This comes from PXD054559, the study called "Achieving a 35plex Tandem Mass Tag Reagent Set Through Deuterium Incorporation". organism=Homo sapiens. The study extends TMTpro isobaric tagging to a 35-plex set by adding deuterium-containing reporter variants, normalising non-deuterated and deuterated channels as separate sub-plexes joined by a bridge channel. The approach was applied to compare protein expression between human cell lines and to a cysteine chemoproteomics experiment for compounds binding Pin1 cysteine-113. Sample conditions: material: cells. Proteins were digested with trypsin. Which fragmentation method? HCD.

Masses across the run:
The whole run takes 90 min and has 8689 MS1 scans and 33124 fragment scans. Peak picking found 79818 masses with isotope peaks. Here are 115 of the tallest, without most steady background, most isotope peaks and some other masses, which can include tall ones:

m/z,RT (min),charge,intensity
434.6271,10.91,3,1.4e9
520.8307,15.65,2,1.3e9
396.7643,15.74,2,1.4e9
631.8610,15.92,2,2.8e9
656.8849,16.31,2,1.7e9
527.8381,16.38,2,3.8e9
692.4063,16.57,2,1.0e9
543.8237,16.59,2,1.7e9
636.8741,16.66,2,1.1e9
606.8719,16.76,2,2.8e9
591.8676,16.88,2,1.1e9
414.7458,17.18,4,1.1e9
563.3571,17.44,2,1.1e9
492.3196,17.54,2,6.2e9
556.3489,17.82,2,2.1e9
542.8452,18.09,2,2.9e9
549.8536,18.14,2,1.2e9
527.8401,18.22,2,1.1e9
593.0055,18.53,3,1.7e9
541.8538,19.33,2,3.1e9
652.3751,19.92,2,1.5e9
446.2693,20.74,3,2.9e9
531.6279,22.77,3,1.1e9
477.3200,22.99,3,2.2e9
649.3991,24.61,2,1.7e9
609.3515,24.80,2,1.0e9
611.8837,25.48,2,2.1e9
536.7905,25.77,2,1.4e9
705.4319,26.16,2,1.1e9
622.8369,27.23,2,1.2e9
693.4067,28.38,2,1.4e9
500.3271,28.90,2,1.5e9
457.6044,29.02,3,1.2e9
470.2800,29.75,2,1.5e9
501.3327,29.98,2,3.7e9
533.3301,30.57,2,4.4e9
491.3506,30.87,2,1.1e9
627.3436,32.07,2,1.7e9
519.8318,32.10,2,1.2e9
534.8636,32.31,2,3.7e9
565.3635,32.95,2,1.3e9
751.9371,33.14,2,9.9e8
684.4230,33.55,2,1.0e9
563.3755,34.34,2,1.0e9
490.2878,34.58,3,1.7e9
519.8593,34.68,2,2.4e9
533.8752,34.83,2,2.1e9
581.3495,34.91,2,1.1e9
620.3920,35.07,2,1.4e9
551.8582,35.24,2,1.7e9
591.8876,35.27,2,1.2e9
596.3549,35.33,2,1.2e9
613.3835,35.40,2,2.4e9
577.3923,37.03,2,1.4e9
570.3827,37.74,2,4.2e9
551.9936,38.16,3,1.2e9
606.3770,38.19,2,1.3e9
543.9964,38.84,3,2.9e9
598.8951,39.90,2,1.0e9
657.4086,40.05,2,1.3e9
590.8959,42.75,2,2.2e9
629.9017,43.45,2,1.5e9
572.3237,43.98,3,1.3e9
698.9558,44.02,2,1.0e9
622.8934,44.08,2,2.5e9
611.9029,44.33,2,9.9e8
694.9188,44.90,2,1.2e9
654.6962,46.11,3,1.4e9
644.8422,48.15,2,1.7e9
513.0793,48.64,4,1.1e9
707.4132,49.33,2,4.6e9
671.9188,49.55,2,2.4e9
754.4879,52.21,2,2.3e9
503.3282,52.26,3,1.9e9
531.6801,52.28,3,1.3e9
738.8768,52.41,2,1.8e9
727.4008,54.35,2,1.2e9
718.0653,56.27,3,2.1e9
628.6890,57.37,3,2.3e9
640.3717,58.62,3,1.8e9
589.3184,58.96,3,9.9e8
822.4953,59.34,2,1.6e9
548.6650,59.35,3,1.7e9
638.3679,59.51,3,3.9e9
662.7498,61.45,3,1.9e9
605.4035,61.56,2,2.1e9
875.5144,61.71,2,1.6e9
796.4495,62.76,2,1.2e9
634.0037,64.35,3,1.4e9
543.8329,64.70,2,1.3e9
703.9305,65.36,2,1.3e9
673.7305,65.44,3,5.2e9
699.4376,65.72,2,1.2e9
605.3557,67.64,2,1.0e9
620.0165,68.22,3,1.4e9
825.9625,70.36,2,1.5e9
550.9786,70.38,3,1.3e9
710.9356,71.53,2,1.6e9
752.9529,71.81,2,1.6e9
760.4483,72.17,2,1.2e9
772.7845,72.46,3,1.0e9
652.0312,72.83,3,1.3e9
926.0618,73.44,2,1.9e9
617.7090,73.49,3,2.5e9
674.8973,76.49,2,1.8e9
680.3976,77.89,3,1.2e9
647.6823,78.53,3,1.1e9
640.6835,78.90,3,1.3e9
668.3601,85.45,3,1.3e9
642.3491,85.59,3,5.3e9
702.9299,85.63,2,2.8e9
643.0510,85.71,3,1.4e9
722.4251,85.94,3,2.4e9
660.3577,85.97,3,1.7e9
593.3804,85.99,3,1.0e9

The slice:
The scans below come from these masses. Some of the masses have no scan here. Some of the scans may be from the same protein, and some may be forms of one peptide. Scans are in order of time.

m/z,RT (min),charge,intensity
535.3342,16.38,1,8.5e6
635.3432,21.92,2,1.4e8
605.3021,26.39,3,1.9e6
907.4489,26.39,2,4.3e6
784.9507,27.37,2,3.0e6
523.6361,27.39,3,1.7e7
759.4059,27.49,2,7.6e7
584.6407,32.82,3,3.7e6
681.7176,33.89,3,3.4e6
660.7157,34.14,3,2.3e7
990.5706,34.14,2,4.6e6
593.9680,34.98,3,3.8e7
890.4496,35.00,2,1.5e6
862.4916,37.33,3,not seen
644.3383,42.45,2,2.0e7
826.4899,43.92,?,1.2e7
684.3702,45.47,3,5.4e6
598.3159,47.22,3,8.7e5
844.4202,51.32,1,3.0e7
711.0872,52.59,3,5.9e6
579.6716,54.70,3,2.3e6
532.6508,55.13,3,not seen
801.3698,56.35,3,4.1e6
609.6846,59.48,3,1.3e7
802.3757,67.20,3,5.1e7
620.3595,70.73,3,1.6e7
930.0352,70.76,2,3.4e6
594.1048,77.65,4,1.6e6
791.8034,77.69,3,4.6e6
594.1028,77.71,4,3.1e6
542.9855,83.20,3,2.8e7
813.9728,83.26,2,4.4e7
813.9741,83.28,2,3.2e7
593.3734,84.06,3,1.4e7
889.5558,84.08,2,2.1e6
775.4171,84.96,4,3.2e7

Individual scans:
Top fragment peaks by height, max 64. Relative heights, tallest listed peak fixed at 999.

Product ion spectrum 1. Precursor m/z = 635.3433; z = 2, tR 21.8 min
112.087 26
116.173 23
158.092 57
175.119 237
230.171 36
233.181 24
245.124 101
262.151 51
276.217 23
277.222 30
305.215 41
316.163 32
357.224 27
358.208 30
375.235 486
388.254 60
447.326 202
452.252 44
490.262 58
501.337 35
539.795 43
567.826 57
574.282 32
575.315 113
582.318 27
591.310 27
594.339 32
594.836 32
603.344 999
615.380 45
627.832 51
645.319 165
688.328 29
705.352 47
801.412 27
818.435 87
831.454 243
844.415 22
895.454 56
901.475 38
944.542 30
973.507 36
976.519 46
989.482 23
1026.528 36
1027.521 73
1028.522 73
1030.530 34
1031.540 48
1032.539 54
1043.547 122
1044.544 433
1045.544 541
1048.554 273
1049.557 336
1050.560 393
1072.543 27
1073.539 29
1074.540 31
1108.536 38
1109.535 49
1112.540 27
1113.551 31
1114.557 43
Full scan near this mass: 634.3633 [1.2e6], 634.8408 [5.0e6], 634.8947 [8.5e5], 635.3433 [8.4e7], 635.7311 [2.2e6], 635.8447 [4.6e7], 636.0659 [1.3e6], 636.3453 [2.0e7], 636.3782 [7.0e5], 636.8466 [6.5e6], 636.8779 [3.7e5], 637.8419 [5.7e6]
Candidate: (tmtpro)-M(ox)INTDLSR 0.99
Source protein: Large ribosomal subunit protein uL4 (RPL4, P36578)
Fragment annotation: 112.087 -> Imm-R-NH3; 158.092 -> y(1)-NH3; 175.119 -> y(1); 245.124 -> y(2)-NH3; 262.151 -> y(2); 305.215 -> intact tag; 357.224 -> y(3)-H2O; 358.208 -> y(3)-NH3; 375.235 -> y(3); 452.252 -> b(1); 490.262 -> y(4); 501.337 -> b(2)-CH4SO; 574.282 -> y(5)-NH3; 591.310 -> y(5); 603.344 -> p-CH4SO^2+; 615.380 -> b(3)-CH4SO; 688.328 -> y(6)-NH3; 705.352 -> y(6); 801.412 -> y(7)-NH3; 818.435 -> y(7); 831.454 -> b(5)-CH4SO; 895.454 -> b(5); 944.542 -> b(6)-CH4SO

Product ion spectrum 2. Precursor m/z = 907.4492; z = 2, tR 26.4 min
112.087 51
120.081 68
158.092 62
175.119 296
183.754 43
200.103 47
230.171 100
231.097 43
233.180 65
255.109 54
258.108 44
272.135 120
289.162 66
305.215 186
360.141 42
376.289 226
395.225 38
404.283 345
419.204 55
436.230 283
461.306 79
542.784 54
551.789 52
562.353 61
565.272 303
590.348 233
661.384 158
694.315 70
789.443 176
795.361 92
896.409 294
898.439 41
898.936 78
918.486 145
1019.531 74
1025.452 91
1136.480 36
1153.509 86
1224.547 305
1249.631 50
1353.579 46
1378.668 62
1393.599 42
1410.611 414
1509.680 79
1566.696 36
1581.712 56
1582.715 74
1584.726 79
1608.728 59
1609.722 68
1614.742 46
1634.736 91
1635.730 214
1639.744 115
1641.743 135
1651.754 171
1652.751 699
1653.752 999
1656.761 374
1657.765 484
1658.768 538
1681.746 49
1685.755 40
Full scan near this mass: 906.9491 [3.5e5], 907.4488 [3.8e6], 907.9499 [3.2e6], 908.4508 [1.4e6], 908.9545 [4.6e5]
Candidate: (tmtpro)-VGEAQETTEEFNR 0.99
Source protein: Cyclin-D1-binding protein 1 (CCNDBP1, O95273)
Fragment annotation: 112.087 -> Imm-R-NH3; 120.081 -> Imm-F; 158.092 -> y(1)-NH3; 175.119 -> y(1); 200.103 -> int(AQ); 231.097 -> int(ET); 258.108 -> int(QE); 272.135 -> y(2)-NH3; 289.162 -> y(2); 305.215 -> intact tag; 360.141 -> int(TEE); 376.289 -> a(1); 404.283 -> b(1); 419.204 -> y(3)-NH3; 436.230 -> y(3); 461.306 -> b(2); 562.353 -> a(3); 565.272 -> y(4); 590.348 -> b(3); 661.384 -> b(4); 694.315 -> y(5); 789.443 -> b(5); 795.361 -> y(6); 896.409 -> y(7); 898.439 -> p-H2O^2+; 898.936 -> p-NH3^2+; 918.486 -> b(6); 1019.531 -> b(7); 1025.452 -> y(8); 1136.480 -> y(9)-NH3; 1153.509 -> y(9); 1224.547 -> y(10); 1249.631 -> b(9); 1353.579 -> y(11); 1378.668 -> b(10); 1410.611 -> y(12)

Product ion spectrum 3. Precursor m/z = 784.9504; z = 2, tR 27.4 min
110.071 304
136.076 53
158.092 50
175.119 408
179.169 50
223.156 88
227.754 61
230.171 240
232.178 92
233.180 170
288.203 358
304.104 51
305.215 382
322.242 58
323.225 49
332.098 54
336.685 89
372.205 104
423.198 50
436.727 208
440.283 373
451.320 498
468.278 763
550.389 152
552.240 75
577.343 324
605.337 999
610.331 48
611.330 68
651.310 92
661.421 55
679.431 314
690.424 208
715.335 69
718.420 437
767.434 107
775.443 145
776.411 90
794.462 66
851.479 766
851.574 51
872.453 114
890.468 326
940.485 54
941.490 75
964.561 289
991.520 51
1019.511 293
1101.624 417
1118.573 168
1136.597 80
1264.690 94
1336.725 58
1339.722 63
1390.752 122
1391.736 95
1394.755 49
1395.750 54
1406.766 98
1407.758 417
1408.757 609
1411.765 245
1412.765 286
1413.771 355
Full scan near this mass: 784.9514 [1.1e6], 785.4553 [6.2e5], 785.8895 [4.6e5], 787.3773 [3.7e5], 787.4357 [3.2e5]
Candidate: (tmtpro)-YHIGDEVK(tmtpro) 0.99
Source protein: Protein RRP5 homolog (PDCD11, Q14690)
Fragment annotation: 110.071 -> Imm-H; 136.076 -> Imm-Y; 305.215 -> intact tag; 423.198 -> int(HIGD); 440.283 -> a(1); 451.320 -> y(1); 468.278 -> b(1); 550.389 -> y(2); 577.343 -> a(2); 605.337 -> b(2); 661.421 -> y(3)-H2O; 679.431 -> y(3); 690.424 -> a(3); 718.420 -> b(3); 775.443 -> b(4); 794.462 -> y(4); 851.479 -> y(5); 872.453 -> b(5)-H2O; 890.468 -> b(5); 964.561 -> y(6); 991.520 -> a(6); 1019.511 -> b(6); 1101.624 -> y(7); 1118.573 -> b(7)

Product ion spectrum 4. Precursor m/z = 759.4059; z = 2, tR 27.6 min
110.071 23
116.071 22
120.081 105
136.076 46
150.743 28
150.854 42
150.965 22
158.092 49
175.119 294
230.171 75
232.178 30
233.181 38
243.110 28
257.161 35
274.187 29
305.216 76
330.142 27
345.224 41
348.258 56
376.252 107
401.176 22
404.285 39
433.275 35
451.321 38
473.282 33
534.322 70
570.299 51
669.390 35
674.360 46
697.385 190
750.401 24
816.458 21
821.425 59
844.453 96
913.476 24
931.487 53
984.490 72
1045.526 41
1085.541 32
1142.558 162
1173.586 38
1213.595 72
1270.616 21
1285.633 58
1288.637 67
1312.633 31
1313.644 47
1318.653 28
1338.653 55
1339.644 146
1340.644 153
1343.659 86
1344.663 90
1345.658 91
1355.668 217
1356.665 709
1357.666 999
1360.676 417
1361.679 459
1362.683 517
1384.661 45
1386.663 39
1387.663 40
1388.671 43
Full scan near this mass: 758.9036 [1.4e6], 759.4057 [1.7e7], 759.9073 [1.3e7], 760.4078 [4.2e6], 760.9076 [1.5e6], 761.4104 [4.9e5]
Candidate: (tmtpro)-AGTYFSNQAVR 0.99
Source protein: Protein RRP5 homolog (PDCD11, Q14690)
Fragment annotation: 120.081 -> Imm-F; 136.076 -> Imm-Y; 158.092 -> y(1)-NH3; 175.119 -> y(1); 257.161 -> y(2)-NH3; 274.187 -> y(2); 305.216 -> intact tag; 330.142 -> int(SNQ); 345.224 -> y(3); 348.258 -> a(1); 376.252 -> b(1); 401.176 -> int(SNQA); 433.275 -> b(2); 473.282 -> y(4); 534.322 -> b(3); 570.299 -> y(5)-NH3; 669.390 -> a(4); 674.360 -> y(6); 697.385 -> b(4); 750.401 -> p-H2O^2+; 816.458 -> a(5); 821.425 -> y(7); 844.453 -> b(5); 913.476 -> b(6)-H2O; 931.487 -> b(6); 984.490 -> y(8); 1045.526 -> b(7); 1085.541 -> y(9); 1142.558 -> y(10); 1173.586 -> b(8)

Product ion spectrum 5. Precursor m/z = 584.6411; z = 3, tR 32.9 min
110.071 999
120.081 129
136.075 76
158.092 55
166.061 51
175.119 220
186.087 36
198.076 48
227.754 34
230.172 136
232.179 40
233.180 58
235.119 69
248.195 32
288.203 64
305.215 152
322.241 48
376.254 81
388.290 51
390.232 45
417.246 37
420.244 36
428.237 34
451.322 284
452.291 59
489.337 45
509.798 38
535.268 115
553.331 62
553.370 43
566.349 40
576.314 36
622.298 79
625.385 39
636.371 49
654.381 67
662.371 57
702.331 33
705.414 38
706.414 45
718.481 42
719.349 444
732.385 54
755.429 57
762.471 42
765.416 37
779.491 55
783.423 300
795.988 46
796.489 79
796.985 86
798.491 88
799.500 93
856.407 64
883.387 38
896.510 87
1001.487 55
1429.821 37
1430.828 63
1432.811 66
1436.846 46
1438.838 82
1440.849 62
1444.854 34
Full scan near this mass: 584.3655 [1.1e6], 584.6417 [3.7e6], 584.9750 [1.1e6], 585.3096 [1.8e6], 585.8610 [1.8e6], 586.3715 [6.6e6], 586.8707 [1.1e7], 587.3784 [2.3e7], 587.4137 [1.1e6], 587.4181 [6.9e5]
Candidate: (tmtpro)-FTTEIHPSC(cam)VTR 0.99
Source protein: Ephrin type-A receptor 2 (EPHA2, P29317)
Fragment annotation: 110.071 -> Imm-H; 120.081 -> Imm-F; 158.092 -> y(1)-NH3; 175.119 -> y(1); 235.119 -> int(HP); 305.215 -> intact tag; 452.291 -> b(1); 535.268 -> y(4); 553.331 -> b(2); 622.298 -> y(5); 636.371 -> b(3)-H2O; 654.381 -> b(3); 702.331 -> y(6)-NH3; 719.349 -> y(6); 755.429 -> a(4); 765.416 -> b(4)-H2O; 783.423 -> b(4); 856.407 -> y(7); 896.510 -> b(5)

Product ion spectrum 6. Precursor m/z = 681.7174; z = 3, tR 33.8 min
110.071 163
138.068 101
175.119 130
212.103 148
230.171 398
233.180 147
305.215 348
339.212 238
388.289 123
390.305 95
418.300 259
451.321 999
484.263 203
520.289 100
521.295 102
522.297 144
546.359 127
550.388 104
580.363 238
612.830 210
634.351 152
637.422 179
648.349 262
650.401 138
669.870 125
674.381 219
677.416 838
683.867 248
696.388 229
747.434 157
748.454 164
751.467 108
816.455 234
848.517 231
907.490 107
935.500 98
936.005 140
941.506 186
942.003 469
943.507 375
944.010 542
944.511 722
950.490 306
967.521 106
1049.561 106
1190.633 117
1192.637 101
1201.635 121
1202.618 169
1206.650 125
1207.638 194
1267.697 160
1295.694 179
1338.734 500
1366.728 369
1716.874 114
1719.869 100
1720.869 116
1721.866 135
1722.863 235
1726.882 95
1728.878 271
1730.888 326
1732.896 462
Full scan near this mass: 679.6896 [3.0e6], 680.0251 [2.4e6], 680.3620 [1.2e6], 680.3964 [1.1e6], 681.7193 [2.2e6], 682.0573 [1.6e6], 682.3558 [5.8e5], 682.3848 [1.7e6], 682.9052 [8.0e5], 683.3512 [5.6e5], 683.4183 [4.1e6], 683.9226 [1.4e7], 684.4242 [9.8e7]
Candidate: (tmtpro)-LYDRDVASAAPEK(tmtpro) 0.99
Source protein: Polymerase delta-interacting protein 2 (POLDIP2, Q9Y2S7)
Fragment annotation: 305.215 -> intact tag; 339.212 -> y(3)^2+; 390.305 -> a(1); 418.300 -> b(1); 451.321 -> y(1); 484.263 -> b(5)^2+; 580.363 -> y(2); 612.830 -> b(8)^2+; 648.349 -> b(9)^2+; 674.381 -> y(10)^2+; 677.416 -> y(3); 683.867 -> b(10)^2+; 696.388 -> b(3); 748.454 -> y(4); 950.490 -> b(5)-NH3; 967.521 -> b(5); 1049.561 -> b(6)-NH3; 1206.650 -> b(8)-H2O; 1207.638 -> b(8)-NH3; 1267.697 -> a(9); 1295.694 -> b(9); 1338.734 -> a(10); 1366.728 -> b(10)

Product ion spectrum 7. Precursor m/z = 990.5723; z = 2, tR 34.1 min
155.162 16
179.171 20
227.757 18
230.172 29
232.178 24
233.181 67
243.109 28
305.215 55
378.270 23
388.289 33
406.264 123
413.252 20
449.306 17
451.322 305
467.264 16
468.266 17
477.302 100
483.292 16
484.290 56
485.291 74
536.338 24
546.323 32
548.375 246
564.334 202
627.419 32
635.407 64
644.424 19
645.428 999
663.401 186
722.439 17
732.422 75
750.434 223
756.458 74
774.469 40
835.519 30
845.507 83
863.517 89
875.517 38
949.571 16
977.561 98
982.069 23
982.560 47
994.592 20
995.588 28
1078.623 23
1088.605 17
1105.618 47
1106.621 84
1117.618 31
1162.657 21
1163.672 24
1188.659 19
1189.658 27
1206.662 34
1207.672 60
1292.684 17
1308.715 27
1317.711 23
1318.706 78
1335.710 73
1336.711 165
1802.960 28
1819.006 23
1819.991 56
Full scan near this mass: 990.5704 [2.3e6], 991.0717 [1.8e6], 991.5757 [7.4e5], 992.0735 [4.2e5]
Candidate: (tmtpro)-TASVSINQTEPPK(tmtpro) 0.99
Source protein: Ephrin type-A receptor 2 (EPHA2, P29317)
Fragment annotation: 243.109 -> int(NQ); 305.215 -> intact tag; 378.270 -> a(1); 406.264 -> b(1); 449.306 -> a(2); 451.322 -> y(1); 477.302 -> b(2); 536.338 -> a(3); 546.323 -> b(3)-H2O; 548.375 -> y(2); 564.334 -> b(3); 627.419 -> y(3)-H2O; 635.407 -> a(4); 645.428 -> y(3); 663.401 -> b(4); 722.439 -> a(5); 732.422 -> b(5)-H2O; 750.434 -> b(5); 756.458 -> y(4)-H2O; 774.469 -> y(4); 835.519 -> a(6); 845.507 -> b(6)-H2O; 863.517 -> b(6); 875.517 -> y(5); 949.571 -> a(7); 977.561 -> b(7); 1105.618 -> b(8); 1117.618 -> y(7); 1188.659 -> b(9)-H2O; 1189.658 -> b(9)-H2O isotope; 1206.662 -> b(9); 1335.710 -> b(10)

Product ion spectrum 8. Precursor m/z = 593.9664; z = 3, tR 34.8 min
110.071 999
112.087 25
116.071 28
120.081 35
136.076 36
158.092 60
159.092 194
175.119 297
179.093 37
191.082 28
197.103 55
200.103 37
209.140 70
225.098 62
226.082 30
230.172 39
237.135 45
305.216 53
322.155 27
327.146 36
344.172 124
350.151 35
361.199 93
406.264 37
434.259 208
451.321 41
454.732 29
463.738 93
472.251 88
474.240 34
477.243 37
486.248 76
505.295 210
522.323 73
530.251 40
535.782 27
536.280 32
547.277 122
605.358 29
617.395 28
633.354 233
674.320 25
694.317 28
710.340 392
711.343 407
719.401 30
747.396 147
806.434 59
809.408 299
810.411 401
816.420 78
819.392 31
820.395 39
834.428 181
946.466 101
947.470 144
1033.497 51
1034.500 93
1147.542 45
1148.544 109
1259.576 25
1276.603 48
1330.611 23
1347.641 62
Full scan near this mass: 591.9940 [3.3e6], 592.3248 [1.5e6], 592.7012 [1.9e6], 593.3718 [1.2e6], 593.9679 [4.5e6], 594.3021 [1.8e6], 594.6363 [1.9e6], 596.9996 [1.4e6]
Candidate: (tmtpro)-EAQNSHVYWWR 0.99
Source protein: Polymerase delta-interacting protein 2 (POLDIP2, Q9Y2S7)
Fragment annotation: 110.071 -> Imm-H; 112.087 -> Imm-R-NH3; 136.076 -> Imm-Y; 158.092 -> y(1)-NH3; 159.092 -> Imm-W; 175.119 -> y(1); 197.103 -> int(SH-CO); 200.103 -> int(AQ); 209.140 -> int(HV-CO); 225.098 -> int(SH); 237.135 -> int(HV); 305.216 -> intact tag; 322.155 -> int(YW-CO); 344.172 -> y(2)-NH3; 350.151 -> int(YW); 361.199 -> y(2); 406.264 -> a(1); 434.259 -> b(1); 477.243 -> b(6)-H2O^2+; 486.248 -> b(6)^2+; 505.295 -> b(2); 530.251 -> y(3)-NH3; 535.782 -> b(7)^2+; 536.280 -> b(7)^2+ isotope; 547.277 -> y(3); 605.358 -> a(3); 633.354 -> b(3); 710.340 -> y(4); 719.401 -> a(4); 747.396 -> b(4); 806.434 -> a(5); 809.408 -> y(5); 816.420 -> b(5)-H2O; 834.428 -> b(5); 946.466 -> y(6); 1033.497 -> y(7); 1147.542 -> y(8)

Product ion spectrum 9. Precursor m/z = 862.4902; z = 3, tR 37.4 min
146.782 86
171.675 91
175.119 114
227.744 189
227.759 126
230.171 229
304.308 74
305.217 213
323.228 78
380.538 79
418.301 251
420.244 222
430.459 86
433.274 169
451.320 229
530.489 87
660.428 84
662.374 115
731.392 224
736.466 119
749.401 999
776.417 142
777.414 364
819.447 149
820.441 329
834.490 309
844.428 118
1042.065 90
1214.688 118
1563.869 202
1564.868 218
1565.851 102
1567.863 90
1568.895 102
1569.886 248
Candidate: not identified

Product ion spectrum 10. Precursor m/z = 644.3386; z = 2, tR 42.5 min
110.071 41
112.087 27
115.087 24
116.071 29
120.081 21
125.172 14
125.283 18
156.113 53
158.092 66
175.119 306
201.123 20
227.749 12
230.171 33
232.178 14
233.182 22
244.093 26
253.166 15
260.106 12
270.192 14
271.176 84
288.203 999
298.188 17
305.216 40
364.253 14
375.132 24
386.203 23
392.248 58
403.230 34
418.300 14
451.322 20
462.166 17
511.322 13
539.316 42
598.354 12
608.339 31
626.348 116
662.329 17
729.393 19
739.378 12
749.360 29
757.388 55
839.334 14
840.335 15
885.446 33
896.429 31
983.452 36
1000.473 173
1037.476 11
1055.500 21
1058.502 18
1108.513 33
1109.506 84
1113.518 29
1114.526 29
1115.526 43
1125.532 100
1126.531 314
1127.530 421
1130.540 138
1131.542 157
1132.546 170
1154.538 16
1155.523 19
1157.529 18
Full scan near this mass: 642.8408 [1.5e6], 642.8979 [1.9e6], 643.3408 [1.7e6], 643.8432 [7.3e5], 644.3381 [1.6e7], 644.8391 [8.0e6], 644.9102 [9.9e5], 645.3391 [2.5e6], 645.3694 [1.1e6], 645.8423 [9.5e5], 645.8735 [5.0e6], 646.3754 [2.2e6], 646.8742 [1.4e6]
Candidate: (tmtpro)-SFSMQDLR 0.99
Source protein: Receptor expression-enhancing protein 4 (REEP4, Q9H6H4)
Fragment annotation: 112.087 -> Imm-R-NH3; 120.081 -> Imm-F; 158.092 -> y(1)-NH3; 175.119 -> y(1); 244.093 -> int(QD); 260.106 -> int(MQ); 270.192 -> y(2)-H2O; 271.176 -> y(2)-NH3; 288.203 -> y(2); 305.216 -> intact tag; 364.253 -> a(1); 375.132 -> int(MQD); 386.203 -> y(3)-NH3; 392.248 -> b(1); 403.230 -> y(3); 462.166 -> int(SMQD); 511.322 -> a(2); 539.316 -> b(2); 598.354 -> a(3); 608.339 -> b(3)-H2O; 626.348 -> b(3); 662.329 -> y(5); 729.393 -> a(4); 739.378 -> b(4)-H2O; 749.360 -> y(6); 757.388 -> b(4); 885.446 -> b(5); 896.429 -> y(7); 983.452 -> b(6)-NH3; 1000.473 -> b(6)

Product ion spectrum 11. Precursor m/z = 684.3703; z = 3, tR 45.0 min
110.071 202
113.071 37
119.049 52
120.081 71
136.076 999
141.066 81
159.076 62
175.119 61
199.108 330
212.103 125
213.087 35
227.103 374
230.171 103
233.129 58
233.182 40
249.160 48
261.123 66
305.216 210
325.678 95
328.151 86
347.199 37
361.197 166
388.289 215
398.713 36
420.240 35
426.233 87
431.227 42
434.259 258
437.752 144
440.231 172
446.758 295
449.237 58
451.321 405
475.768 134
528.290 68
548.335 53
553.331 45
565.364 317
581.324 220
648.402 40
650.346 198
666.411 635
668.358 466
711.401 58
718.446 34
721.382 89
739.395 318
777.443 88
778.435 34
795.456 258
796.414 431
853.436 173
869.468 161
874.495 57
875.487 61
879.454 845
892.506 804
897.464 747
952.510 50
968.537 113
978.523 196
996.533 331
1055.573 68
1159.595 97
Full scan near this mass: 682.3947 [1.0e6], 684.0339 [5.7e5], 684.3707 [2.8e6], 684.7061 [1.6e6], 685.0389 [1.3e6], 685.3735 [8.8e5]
Candidate: (tmtpro)-EFSAGTVYPETNK(tmtpro) 0.99
Source protein: NEDD4-binding protein 1 (N4BP1, O75113)
Fragment annotation: 120.081 -> Imm-F; 136.076 -> Imm-Y; 141.066 -> int(SA-H2O); 159.076 -> int(SA); 199.108 -> int(PE-CO); 227.103 -> int(PE); 233.129 -> int(YP-CO); 261.123 -> int(YP); 305.216 -> intact tag; 328.151 -> int(PET); 434.259 -> b(1); 437.752 -> y(5)-H2O^2+; 446.758 -> y(5)^2+; 451.321 -> y(1); 528.290 -> y(6)^2+; 548.335 -> y(2)-NH3; 553.331 -> a(2); 565.364 -> y(2); 581.324 -> b(2); 648.402 -> y(3)-H2O; 650.346 -> b(3)-H2O; 666.411 -> y(3); 668.358 -> b(3); 711.401 -> a(4); 721.382 -> b(4)-H2O; 739.395 -> b(4); 777.443 -> y(4)-H2O; 778.435 -> y(4)-NH3; 795.456 -> y(4); 796.414 -> b(5); 869.468 -> a(6); 874.495 -> y(5)-H2O; 875.487 -> y(5)-NH3; 879.454 -> b(6)-H2O; 892.506 -> y(5); 897.464 -> b(6); 968.537 -> a(7); 978.523 -> b(7)-H2O; 996.533 -> b(7); 1055.573 -> y(6); 1159.595 -> b(8)

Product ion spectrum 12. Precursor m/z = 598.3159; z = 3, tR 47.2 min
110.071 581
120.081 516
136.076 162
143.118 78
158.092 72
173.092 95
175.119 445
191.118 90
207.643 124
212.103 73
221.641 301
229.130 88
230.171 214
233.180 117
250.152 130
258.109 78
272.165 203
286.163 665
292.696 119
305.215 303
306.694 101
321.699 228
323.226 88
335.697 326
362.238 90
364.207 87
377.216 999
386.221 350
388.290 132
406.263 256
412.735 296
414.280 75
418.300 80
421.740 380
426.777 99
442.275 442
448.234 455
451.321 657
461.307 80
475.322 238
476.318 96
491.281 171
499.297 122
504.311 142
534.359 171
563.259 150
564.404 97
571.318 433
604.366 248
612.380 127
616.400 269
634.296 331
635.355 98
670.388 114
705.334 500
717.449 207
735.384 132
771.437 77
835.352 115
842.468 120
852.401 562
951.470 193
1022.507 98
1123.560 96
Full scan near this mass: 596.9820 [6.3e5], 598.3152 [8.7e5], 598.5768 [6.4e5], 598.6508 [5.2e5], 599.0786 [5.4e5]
Candidate: (tmtpro)-HEVTAVFAADAMAR 0.99
Source protein: 2-hydroxyacyl-CoA lyase 2 (ILVBL, A1L0T0)
Fragment annotation: 110.071 -> Imm-H; 120.081 -> Imm-F; 158.092 -> y(1)-NH3; 173.092 -> int(TA); 175.119 -> y(1); 221.641 -> b(1)^2+; 229.130 -> y(2)-NH3; 258.109 -> int(AAD); 286.163 -> b(2)^2+; 305.215 -> intact tag; 335.697 -> b(3)^2+; 377.216 -> b(4)-H2O^2+; 386.221 -> b(4)^2+; 412.735 -> b(5)-H2O^2+; 414.280 -> a(1); 421.740 -> b(5)^2+; 442.275 -> b(1); 448.234 -> y(4); 563.259 -> y(5); 571.318 -> b(2); 634.296 -> y(6); 670.388 -> b(3); 705.334 -> y(7); 771.437 -> b(4); 842.468 -> b(5); 852.401 -> y(8); 951.470 -> y(9); 1022.507 -> y(10); 1123.560 -> y(11)

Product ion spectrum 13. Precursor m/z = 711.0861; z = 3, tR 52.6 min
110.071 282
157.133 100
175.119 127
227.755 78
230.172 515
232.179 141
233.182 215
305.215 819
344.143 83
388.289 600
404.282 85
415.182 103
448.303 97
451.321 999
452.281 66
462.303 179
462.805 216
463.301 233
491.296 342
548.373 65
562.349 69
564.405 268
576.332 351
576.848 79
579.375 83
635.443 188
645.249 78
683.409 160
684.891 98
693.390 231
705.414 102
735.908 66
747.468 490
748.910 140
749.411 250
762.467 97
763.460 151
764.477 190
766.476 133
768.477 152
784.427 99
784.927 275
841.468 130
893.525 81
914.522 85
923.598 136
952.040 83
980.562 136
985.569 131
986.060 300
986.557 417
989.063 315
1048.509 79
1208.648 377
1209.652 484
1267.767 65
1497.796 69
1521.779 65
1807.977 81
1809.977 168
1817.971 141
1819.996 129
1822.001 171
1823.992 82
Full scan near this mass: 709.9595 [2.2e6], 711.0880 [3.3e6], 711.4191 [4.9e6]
Candidate: (tmtpro)-WK(tmtpro)PMSEEAIK(tmtpro) 0.99
Source protein: Centrosomal protein of 76 kDa (CEP76, Q8TAP6)
Fragment annotation: 305.215 -> intact tag; 451.321 -> y(1); 462.303 -> b(2)^2+; 463.301 -> a(1); 491.296 -> b(1); 564.405 -> y(2); 635.443 -> y(3); 705.414 -> p-NH3^3+; 748.910 -> b(7)^2+; 749.411 -> b(7)^2+ isotope; 784.427 -> b(8)^2+; 893.525 -> y(5); 923.598 -> b(2); 980.562 -> y(6); 1208.648 -> y(8); 1209.652 -> y(8) isotope

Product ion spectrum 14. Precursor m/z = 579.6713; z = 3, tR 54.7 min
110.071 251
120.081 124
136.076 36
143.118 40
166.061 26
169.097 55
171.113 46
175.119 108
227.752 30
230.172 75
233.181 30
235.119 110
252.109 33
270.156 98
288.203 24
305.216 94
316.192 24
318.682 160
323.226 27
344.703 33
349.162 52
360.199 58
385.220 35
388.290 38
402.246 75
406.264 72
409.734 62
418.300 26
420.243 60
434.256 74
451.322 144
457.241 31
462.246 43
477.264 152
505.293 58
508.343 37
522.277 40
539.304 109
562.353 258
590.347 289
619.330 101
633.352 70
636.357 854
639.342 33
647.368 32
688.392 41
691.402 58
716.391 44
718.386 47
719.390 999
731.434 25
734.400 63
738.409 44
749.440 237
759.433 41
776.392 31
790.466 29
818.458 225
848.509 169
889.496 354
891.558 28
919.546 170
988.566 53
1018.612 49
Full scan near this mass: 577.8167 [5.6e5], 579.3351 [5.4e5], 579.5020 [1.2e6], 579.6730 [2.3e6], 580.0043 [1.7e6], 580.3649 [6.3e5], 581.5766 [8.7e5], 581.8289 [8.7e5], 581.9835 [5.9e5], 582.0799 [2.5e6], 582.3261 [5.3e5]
Candidate: (tmtpro)-DGLEVAVLPHNIR 0.99
Source protein: Protein RRP5 homolog (PDCD11, Q14690)
Fragment annotation: 110.071 -> Imm-H; 143.118 -> int(GL-CO); 171.113 -> int(GL); 175.119 -> y(1); 235.119 -> int(PH); 252.109 -> int(HN); 270.156 -> y(4)^2+; 288.203 -> y(2); 305.216 -> intact tag; 318.682 -> y(5)^2+; 349.162 -> int(PHN); 385.220 -> y(3)-NH3; 402.246 -> y(3); 420.243 -> b(1); 462.246 -> int(LPHN); 477.264 -> b(2); 522.277 -> y(4)-NH3; 539.304 -> y(4); 562.353 -> a(3); 590.347 -> b(3); 619.330 -> y(5)-NH3; 636.357 -> y(5); 719.390 -> b(4); 749.440 -> y(6); 790.466 -> a(5); 818.458 -> b(5); 848.509 -> y(7); 889.496 -> b(6); 919.546 -> y(8); 988.566 -> b(7); 1018.612 -> y(9)

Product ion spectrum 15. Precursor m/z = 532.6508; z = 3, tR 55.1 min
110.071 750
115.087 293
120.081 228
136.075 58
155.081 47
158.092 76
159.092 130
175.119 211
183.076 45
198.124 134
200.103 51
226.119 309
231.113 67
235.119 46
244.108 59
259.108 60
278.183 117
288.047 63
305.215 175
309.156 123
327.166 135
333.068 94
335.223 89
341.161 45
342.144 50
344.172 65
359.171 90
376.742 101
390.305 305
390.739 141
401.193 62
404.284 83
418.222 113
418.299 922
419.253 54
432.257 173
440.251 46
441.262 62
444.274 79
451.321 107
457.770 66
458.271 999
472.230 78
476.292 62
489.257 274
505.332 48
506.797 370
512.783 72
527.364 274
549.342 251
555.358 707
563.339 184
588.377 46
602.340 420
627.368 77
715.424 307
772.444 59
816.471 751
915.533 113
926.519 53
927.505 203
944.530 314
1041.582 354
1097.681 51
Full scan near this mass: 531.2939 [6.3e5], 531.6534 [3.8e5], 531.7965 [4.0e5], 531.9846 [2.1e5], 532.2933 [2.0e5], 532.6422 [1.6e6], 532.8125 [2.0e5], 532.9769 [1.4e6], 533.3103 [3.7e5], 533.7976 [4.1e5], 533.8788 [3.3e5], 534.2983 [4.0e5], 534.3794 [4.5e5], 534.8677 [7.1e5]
Candidate: (tmtpro)-IHPQTIIAGWR 0.99
Source protein: T-complex protein 1 subunit beta (CCT2, P78371)
Fragment annotation: 110.071 -> Imm-H; 158.092 -> y(1)-NH3; 159.092 -> Imm-W; 175.119 -> y(1); 198.124 -> int(PQ-CO); 226.119 -> int(PQ); 235.119 -> int(HP); 244.108 -> int(GW); 278.183 -> b(2)^2+; 305.215 -> intact tag; 309.156 -> int(PQT-H2O); 327.166 -> int(PQT); 344.172 -> y(2)-NH3; 390.305 -> a(1); 390.739 -> b(4)^2+; 401.193 -> y(3)-NH3; 418.222 -> y(3); 418.299 -> b(1); 432.257 -> b(5)-H2O^2+; 440.251 -> int(PQTI); 441.262 -> b(5)^2+; 472.230 -> y(4)-NH3; 489.257 -> y(4); 512.783 -> y(9)-NH3^2+; 527.364 -> a(2); 555.358 -> b(2); 602.340 -> y(5); 715.424 -> y(6); 816.471 -> y(7); 926.519 -> y(8)-H2O; 927.505 -> y(8)-NH3; 944.530 -> y(8); 1041.582 -> y(9)

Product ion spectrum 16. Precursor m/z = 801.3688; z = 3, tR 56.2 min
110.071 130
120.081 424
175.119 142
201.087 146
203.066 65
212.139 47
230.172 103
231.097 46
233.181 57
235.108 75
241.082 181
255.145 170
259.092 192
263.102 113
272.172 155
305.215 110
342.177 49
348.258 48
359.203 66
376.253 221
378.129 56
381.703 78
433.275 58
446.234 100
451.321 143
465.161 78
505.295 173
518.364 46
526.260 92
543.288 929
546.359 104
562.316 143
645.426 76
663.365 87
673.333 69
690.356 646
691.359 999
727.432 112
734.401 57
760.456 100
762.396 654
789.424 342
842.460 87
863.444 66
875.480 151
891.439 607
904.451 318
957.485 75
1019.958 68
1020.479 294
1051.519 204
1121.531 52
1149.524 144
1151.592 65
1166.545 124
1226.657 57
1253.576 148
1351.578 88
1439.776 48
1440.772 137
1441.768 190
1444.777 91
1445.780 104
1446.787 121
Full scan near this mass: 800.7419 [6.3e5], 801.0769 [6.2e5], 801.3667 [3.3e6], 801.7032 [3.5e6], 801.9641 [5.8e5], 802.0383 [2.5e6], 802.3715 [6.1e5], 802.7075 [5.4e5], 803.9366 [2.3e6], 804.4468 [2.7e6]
Candidate: (tmtpro)-AEGEAEEESDFDVFPSSPR 0.99
Source protein: Hsp90 co-chaperone Cdc37-like 1 (CDC37L1, Q7L3B6)
Fragment annotation: 120.081 -> Imm-F; 175.119 -> y(1); 201.087 -> int(EA); 203.066 -> int(SD); 231.097 -> int(EE-CO); 235.108 -> int(DF-CO); 241.082 -> int(EE-H2O); 255.145 -> y(2)-NH3; 259.092 -> int(EE); 263.102 -> int(DF); 272.172 -> y(2); 305.215 -> intact tag; 342.177 -> y(3)-NH3; 348.258 -> a(1); 359.203 -> y(3); 376.253 -> b(1); 378.129 -> int(DFD); 446.234 -> y(4); 465.161 -> int(SDFD); 505.295 -> b(2); 526.260 -> y(9)^2+; 543.288 -> y(5); 562.316 -> b(3); 663.365 -> a(4); 673.333 -> y(6)-NH3; 690.356 -> y(6); 691.359 -> b(4); 734.401 -> a(5); 762.396 -> b(5); 789.424 -> y(7); 863.444 -> a(6); 891.439 -> b(6); 904.451 -> y(8); 1020.479 -> b(7); 1051.519 -> y(9); 1121.531 -> a(8); 1149.524 -> b(8); 1166.545 -> y(10); 1253.576 -> y(11); 1351.578 -> b(10)

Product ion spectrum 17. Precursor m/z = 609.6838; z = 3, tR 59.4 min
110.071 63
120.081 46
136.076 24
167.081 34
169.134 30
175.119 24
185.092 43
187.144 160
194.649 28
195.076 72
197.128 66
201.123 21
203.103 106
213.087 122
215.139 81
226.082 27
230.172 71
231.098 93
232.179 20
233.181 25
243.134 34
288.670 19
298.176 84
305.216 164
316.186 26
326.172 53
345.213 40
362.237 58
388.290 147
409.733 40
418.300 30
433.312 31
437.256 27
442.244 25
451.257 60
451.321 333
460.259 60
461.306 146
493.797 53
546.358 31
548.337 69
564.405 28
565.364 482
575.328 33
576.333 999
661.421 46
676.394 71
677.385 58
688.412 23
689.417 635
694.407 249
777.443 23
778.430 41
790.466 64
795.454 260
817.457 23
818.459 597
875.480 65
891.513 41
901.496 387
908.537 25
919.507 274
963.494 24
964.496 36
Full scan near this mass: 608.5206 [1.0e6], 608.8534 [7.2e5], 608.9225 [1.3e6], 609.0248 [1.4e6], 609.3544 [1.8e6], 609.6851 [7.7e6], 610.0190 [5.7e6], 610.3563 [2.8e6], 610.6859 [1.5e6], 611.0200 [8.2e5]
Candidate: (tmtpro)-GVDLETLTENK(tmtpro) 0.99
Source protein: SAM and SH3 domain-containing protein 1 (SASH1, O94885)
Fragment annotation: 187.144 -> int(TL-CO); 197.128 -> int(TL-H2O); 203.103 -> int(ET-CO); 213.087 -> int(ET-H2O); 215.139 -> int(TL); 231.098 -> int(ET); 243.134 -> int(LE); 298.176 -> int(TLT-H2O); 305.216 -> intact tag; 316.186 -> int(TLT); 362.237 -> b(1); 433.312 -> a(2); 451.321 -> y(1); 461.306 -> b(2); 548.337 -> a(3); 565.364 -> y(2); 576.333 -> b(3); 661.421 -> a(4); 676.394 -> y(3)-H2O; 677.385 -> y(3)-NH3; 689.417 -> b(4); 694.407 -> y(3); 777.443 -> y(4)-H2O; 778.430 -> y(4)-NH3; 790.466 -> a(5); 795.454 -> y(4); 818.459 -> b(5); 891.513 -> y(5)-NH3; 901.496 -> b(6)-H2O; 908.537 -> y(5); 919.507 -> b(6)

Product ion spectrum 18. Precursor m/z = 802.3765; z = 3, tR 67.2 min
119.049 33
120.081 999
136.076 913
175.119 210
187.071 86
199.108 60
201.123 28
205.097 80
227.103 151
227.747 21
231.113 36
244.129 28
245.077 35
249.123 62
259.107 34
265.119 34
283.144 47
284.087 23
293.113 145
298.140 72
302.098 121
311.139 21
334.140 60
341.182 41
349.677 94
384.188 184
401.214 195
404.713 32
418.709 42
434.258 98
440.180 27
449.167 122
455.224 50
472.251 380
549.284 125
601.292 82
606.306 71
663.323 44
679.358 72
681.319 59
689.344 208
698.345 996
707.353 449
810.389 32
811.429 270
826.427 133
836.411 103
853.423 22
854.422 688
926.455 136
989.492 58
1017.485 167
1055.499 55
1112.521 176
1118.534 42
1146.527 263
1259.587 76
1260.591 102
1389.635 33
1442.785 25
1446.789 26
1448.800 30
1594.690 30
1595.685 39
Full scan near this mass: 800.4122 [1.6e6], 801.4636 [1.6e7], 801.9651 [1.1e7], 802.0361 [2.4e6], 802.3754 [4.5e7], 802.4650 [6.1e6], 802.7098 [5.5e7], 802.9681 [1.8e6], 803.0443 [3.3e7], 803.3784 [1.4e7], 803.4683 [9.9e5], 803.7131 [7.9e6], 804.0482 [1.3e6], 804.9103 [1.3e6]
Candidate: (tmtpro)-EDGTFYEFGEDIPEAPER 0.99
Source protein: Asparagine--tRNA ligase, cytoplasmic (NARS1, O43776)
Fragment annotation: 120.081 -> Imm-F; 136.076 -> Imm-Y; 175.119 -> y(1); 187.071 -> int(GE); 199.108 -> int(PE-CO); 205.097 -> int(FG); 227.103 -> int(PE); 231.113 -> int(TF-H2O); 245.077 -> int(ED); 249.123 -> int(TF); 265.119 -> int(YE-CO); 283.144 -> int(FY-CO); 284.087 -> int(GED-H2O); 293.113 -> int(YE); 298.140 -> int(PEA); 302.098 -> int(GED); 311.139 -> int(FY); 334.140 -> int(EFG); 349.677 -> y(6)^2+; 384.188 -> y(3)-NH3; 401.214 -> y(3); 434.258 -> b(1); 440.180 -> int(FYE); 449.167 -> int(FGED); 455.224 -> y(4)-NH3; 472.251 -> y(4); 549.284 -> b(2); 601.292 -> y(5); 606.306 -> b(3); 679.358 -> a(4); 681.319 -> y(6)-NH3; 689.344 -> b(4)-H2O; 698.345 -> y(6); 707.353 -> b(4); 811.429 -> y(7); 826.427 -> a(5); 836.411 -> b(5)-H2O; 854.422 -> b(5); 926.455 -> y(8); 989.492 -> a(6); 1017.485 -> b(6); 1055.499 -> y(9); 1112.521 -> y(10); 1118.534 -> a(7); 1146.527 -> b(7); 1259.587 -> y(11); 1260.591 -> y(11) isotope; 1594.690 -> b(11); 1595.685 -> b(11) isotope

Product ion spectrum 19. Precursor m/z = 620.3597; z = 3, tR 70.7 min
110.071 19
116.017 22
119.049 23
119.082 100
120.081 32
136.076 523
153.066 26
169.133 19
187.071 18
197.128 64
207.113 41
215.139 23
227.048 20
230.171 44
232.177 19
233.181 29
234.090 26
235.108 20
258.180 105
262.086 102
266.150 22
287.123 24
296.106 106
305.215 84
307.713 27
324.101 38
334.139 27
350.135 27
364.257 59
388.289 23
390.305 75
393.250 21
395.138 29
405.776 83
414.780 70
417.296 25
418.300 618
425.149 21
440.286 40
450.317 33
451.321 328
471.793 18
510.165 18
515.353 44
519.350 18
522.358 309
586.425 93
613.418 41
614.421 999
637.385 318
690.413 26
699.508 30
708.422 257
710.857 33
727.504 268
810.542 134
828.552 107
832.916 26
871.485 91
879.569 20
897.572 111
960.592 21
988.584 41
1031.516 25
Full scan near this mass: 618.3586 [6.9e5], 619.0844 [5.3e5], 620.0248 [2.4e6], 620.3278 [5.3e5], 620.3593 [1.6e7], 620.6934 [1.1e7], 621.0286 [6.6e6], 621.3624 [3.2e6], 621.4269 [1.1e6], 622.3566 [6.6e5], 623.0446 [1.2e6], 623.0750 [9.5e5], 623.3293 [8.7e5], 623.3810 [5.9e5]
Candidate: (tmtpro)-LPVITC(cam)YADAK(tmtpro) 0.99
Source protein: Protein RRP5 homolog (PDCD11, Q14690)
Fragment annotation: 136.076 -> Imm-Y; 169.133 -> int(PV-CO); 187.071 -> int(AD); 197.128 -> int(PV); 207.113 -> int(YA-CO); 215.139 -> int(IT); 234.090 -> int(TC(cam)-CO); 235.108 -> int(YA); 262.086 -> int(TC(cam)); 296.106 -> int(C(cam)Y-CO); 305.215 -> intact tag; 324.101 -> int(C(cam)Y); 350.135 -> int(YAD); 390.305 -> a(1); 395.138 -> int(C(cam)YA); 418.300 -> b(1); 425.149 -> int(TC(cam)Y); 451.321 -> y(1); 510.165 -> int(C(cam)YAD); 515.353 -> b(2); 522.358 -> y(2); 586.425 -> a(3); 614.421 -> b(3); 637.385 -> y(3); 690.413 -> y(4)-H2O; 699.508 -> a(4); 708.422 -> y(4); 727.504 -> b(4); 810.542 -> b(5)-H2O; 828.552 -> b(5); 871.485 -> y(5); 960.592 -> a(6); 988.584 -> b(6); 1031.516 -> y(6)

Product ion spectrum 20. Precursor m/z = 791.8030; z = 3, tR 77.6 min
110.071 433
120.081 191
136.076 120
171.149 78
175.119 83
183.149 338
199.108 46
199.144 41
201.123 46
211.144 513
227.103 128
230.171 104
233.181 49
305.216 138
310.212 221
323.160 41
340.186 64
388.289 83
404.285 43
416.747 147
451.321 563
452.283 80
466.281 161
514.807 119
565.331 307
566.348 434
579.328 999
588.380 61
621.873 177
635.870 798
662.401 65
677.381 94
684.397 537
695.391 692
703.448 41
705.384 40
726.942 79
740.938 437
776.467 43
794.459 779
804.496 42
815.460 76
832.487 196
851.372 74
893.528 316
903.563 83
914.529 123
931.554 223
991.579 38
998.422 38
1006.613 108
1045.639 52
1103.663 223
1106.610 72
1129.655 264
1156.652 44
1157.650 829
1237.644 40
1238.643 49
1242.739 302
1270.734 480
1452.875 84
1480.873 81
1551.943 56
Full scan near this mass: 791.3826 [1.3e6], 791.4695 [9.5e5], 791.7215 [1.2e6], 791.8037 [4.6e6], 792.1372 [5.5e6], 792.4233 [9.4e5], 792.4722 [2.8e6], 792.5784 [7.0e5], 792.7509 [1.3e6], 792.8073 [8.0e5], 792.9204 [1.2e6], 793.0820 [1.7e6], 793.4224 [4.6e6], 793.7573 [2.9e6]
Candidate: (tmtpro)-RIEEVPELPLVVEDK(tmtpro) 0.99
Source protein: Large ribosomal subunit protein uL4 (RPL4, P36578)
Fragment annotation: 171.149 -> int(VV-CO); 183.149 -> int(LP-CO); 199.108 -> int(PE-CO); 199.144 -> int(VV); 211.144 -> int(LP); 227.103 -> int(PE); 305.216 -> intact tag; 310.212 -> int(PLV); 340.186 -> int(PEL); 416.747 -> b(4)^2+; 451.321 -> y(1); 466.281 -> b(5)^2+; 514.807 -> b(6)^2+; 566.348 -> y(2); 579.328 -> b(7)^2+; 635.870 -> b(8)^2+; 677.381 -> y(3)-H2O; 684.397 -> b(9)^2+; 695.391 -> y(3); 703.448 -> b(3); 740.938 -> b(10)^2+; 794.459 -> y(4); 804.496 -> a(4); 815.460 -> b(4)-NH3; 832.487 -> b(4); 893.528 -> y(5); 903.563 -> a(5); 914.529 -> b(5)-NH3; 931.554 -> b(5); 1006.613 -> y(6); 1103.663 -> y(7); 1129.655 -> a(7); 1157.650 -> b(7); 1242.739 -> a(8); 1270.734 -> b(8); 1452.875 -> a(10); 1480.873 -> b(10)

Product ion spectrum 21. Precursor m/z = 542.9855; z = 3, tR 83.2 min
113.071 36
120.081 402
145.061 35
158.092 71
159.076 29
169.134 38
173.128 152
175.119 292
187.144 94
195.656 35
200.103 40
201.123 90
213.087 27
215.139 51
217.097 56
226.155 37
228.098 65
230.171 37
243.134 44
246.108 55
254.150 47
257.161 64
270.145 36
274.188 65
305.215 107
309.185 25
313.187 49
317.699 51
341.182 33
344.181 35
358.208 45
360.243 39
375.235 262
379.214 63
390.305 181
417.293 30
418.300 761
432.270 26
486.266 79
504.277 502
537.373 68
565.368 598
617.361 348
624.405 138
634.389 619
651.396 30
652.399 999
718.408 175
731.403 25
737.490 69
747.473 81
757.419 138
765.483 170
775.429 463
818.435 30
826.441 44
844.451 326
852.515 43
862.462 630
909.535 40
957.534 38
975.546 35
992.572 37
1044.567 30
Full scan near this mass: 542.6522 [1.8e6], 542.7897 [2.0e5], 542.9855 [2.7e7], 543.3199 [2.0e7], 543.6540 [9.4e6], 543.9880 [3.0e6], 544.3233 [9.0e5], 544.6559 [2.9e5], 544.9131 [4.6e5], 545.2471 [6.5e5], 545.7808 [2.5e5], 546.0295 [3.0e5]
Candidate: (tmtpro)-IFSLSGTLETVR 0.99
Source protein: Polymerase delta-interacting protein 2 (POLDIP2, Q9Y2S7)
Fragment annotation: 120.081 -> Imm-F; 145.061 -> int(SG); 158.092 -> y(1)-NH3; 159.076 -> int(GT); 173.128 -> int(SL-CO); 175.119 -> y(1); 187.144 -> int(TL-CO); 201.123 -> int(SL); 215.139 -> int(TL); 228.098 -> int(SGT-H2O); 243.134 -> int(LE); 246.108 -> int(SGT); 257.161 -> y(2)-NH3; 274.188 -> y(2); 305.215 -> intact tag; 309.185 -> y(5)^2+; 344.181 -> int(TLE); 358.208 -> y(3)-NH3; 375.235 -> y(3); 379.214 -> y(7)-H2O^2+; 390.305 -> a(1); 418.300 -> b(1); 486.266 -> y(4)-H2O; 504.277 -> y(4); 537.373 -> a(2); 565.368 -> b(2); 617.361 -> y(5); 624.405 -> a(3); 634.389 -> b(3)-H2O; 652.399 -> b(3); 718.408 -> y(6); 737.490 -> a(4); 747.473 -> b(4)-H2O; 757.419 -> y(7)-H2O; 765.483 -> b(4); 775.429 -> y(7); 844.451 -> y(8)-H2O; 852.515 -> b(5); 862.462 -> y(8); 909.535 -> b(6); 957.534 -> y(9)-H2O; 975.546 -> y(9); 992.572 -> b(7)-H2O; 1044.567 -> y(10)-H2O

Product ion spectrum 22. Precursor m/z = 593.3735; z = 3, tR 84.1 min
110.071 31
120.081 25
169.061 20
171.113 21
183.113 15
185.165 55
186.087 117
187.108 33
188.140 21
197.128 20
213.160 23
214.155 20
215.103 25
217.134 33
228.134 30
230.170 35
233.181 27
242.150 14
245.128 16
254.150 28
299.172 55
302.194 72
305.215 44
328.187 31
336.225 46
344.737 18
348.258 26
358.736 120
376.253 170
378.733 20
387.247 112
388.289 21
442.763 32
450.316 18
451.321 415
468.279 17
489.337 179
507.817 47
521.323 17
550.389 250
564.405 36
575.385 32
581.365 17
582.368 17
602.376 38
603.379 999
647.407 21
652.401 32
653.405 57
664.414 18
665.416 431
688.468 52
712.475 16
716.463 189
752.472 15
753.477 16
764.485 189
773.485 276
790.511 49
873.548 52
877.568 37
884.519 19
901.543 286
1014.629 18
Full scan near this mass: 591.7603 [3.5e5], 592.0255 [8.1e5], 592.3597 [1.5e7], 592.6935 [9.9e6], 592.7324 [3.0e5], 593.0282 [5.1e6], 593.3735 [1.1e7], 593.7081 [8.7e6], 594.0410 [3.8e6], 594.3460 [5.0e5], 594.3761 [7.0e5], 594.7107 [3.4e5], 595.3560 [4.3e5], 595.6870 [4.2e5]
Candidate: (tmtpro)-AINIGQLVDVK(tmtpro) 0.99
Source protein: Protein RRP5 homolog (PDCD11, Q14690)
Fragment annotation: 171.113 -> int(IG); 185.165 -> int(LV-CO); 186.087 -> int(GQ); 187.108 -> int(VD-CO); 213.160 -> int(LV); 214.155 -> int(QL-CO); 215.103 -> int(VD); 228.134 -> int(IN); 242.150 -> int(QL); 299.172 -> int(IGQ); 305.215 -> intact tag; 328.187 -> int(LVD); 348.258 -> a(1); 376.253 -> b(1); 451.321 -> y(1); 489.337 -> b(2); 550.389 -> y(2); 575.385 -> a(3); 603.379 -> b(3); 647.407 -> y(3)-H2O; 665.416 -> y(3); 688.468 -> a(4); 716.463 -> b(4); 764.485 -> y(4); 773.485 -> b(5); 873.548 -> a(6); 877.568 -> y(5); 884.519 -> b(6)-NH3; 901.543 -> b(6); 1014.629 -> b(7)

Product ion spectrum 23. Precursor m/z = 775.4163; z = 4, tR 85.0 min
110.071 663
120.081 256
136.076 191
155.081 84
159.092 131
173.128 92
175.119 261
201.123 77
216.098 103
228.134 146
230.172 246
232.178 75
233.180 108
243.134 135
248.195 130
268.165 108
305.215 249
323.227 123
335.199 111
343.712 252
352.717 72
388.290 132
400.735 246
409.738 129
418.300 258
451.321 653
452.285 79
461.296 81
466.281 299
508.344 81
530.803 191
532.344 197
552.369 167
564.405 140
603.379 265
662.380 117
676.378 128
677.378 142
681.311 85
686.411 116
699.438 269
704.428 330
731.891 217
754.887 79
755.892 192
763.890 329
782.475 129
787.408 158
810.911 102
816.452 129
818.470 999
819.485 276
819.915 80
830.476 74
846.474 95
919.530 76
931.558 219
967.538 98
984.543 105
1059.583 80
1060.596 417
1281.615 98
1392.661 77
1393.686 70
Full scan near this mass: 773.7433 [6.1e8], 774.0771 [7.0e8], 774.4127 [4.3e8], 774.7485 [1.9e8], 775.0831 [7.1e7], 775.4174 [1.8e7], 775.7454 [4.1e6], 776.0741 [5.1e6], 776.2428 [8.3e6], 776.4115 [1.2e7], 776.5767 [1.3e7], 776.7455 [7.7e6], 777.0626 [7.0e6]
Candidate: (tmtpro)-LNATNIELATVQPGQNFHM(ox)FTK(tmtpro) 0.85; else (tmtpro)-LNATNIELATVQP(ox)GQNFHMFTK(tmtpro) 0.05
Source protein: Proteasome subunit alpha type-5 (PSMA5, P28066)
Fragment annotation (first sequence): 110.071 -> Imm-H; 120.081 -> Imm-F; 155.081 -> int(PG); 173.128 -> int(TV-CO); 201.123 -> int(TV); 216.098 -> int(TN); 228.134 -> int(NI); 243.134 -> int(IE); 305.215 -> intact tag; 418.300 -> b(1); 451.321 -> y(1); 532.344 -> b(2); 552.369 -> y(2); 603.379 -> b(3); 681.311 -> int(PGQNFH); 686.411 -> b(4)-H2O; 699.438 -> y(3); 704.428 -> b(4); 731.891 -> y(10)-CH4SO^2+; 754.887 -> y(10)-H2O^2+; 763.890 -> y(10)^2+; 782.475 -> y(4)-CH4SO; 818.470 -> b(5); 846.474 -> y(4); 919.530 -> y(5)-CH4SO; 931.558 -> b(6); 1060.596 -> b(7)

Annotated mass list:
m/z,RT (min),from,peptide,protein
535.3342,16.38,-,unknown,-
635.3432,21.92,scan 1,(tmtpro)-M(ox)INTDLSR,RPL4
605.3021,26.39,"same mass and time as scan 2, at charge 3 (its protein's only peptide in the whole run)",(tmtpro)-VGEAQETTEEFNR,CCNDBP1 (rests on one peptide)
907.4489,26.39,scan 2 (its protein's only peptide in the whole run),(tmtpro)-VGEAQETTEEFNR,CCNDBP1 (rests on one peptide)
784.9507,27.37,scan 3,(tmtpro)-YHIGDEVK(tmtpro),PDCD11
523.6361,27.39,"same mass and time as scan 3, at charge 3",(tmtpro)-YHIGDEVK(tmtpro),PDCD11
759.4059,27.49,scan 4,(tmtpro)-AGTYFSNQAVR,PDCD11
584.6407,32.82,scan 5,(tmtpro)-FTTEIHPSC(cam)VTR,EPHA2
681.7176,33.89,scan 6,(tmtpro)-LYDRDVASAAPEK(tmtpro),POLDIP2
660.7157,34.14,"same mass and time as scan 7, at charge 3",(tmtpro)-TASVSINQTEPPK(tmtpro),EPHA2
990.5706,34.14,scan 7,(tmtpro)-TASVSINQTEPPK(tmtpro),EPHA2
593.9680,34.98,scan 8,(tmtpro)-EAQNSHVYWWR,POLDIP2
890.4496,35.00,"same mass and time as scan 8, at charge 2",(tmtpro)-EAQNSHVYWWR,POLDIP2
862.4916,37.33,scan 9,unknown,-
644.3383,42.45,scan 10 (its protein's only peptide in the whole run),(tmtpro)-SFSMQDLR,REEP4 (rests on one peptide)
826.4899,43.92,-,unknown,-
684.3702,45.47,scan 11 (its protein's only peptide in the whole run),(tmtpro)-EFSAGTVYPETNK(tmtpro),N4BP1 (rests on one peptide)
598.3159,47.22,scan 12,(tmtpro)-HEVTAVFAADAMAR,ILVBL
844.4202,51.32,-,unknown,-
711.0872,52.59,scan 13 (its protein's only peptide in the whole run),(tmtpro)-WK(tmtpro)PMSEEAIK(tmtpro),CEP76 (rests on one peptide)
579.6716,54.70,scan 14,(tmtpro)-DGLEVAVLPHNIR,PDCD11
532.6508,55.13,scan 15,(tmtpro)-IHPQTIIAGWR,CCT2
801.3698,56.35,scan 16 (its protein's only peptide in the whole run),(tmtpro)-AEGEAEEESDFDVFPSSPR,CDC37L1 (rests on one peptide)
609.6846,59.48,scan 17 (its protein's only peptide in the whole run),(tmtpro)-GVDLETLTENK(tmtpro),SASH1 (rests on one peptide)
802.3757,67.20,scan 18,(tmtpro)-EDGTFYEFGEDIPEAPER,NARS1
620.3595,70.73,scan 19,(tmtpro)-LPVITC(cam)YADAK(tmtpro),PDCD11
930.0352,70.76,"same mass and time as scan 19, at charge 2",(tmtpro)-LPVITC(cam)YADAK(tmtpro),PDCD11
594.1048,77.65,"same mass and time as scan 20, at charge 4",(tmtpro)-RIEEVPELPLVVEDK(tmtpro),RPL4
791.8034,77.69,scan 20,(tmtpro)-RIEEVPELPLVVEDK(tmtpro),RPL4
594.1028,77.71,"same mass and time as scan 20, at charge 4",(tmtpro)-RIEEVPELPLVVEDK(tmtpro),RPL4
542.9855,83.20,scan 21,(tmtpro)-IFSLSGTLETVR,POLDIP2
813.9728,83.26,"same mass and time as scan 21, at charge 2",(tmtpro)-IFSLSGTLETVR,POLDIP2
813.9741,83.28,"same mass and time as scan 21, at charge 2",(tmtpro)-IFSLSGTLETVR,POLDIP2
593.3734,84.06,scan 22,(tmtpro)-AINIGQLVDVK(tmtpro),PDCD11
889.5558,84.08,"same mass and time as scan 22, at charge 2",(tmtpro)-AINIGQLVDVK(tmtpro),PDCD11
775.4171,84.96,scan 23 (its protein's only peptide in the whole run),(tmtpro)-LNATNIELATVQPGQNFHM(ox)FTK(tmtpro) (site uncertain),PSMA5 (rests on one peptide)

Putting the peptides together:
- Scans 1 and 20: 2 peptides of Large ribosomal subunit protein uL4 (RPL4, P36578). These scans cover residues 143-157 and 284-291 of its 427 residues.
- Scans 3, 4, 14, 19 and 22: 5 peptides of Protein RRP5 homolog (PDCD11, Q14690). These scans cover residues 318-328, 497-504, 530-540, 632-642 and 649-661 of its 1871 residues.
- Scans 5 and 7: 2 peptides of Ephrin type-A receptor 2 (EPHA2, P29317). These scans cover residues 429-441 and 604-615 of its 976 residues.
- Scans 6, 8 and 21: 3 peptides of Polymerase delta-interacting protein 2 (POLDIP2, Q9Y2S7). These scans cover residues 102-114, 254-264 and 286-297 of its 368 residues.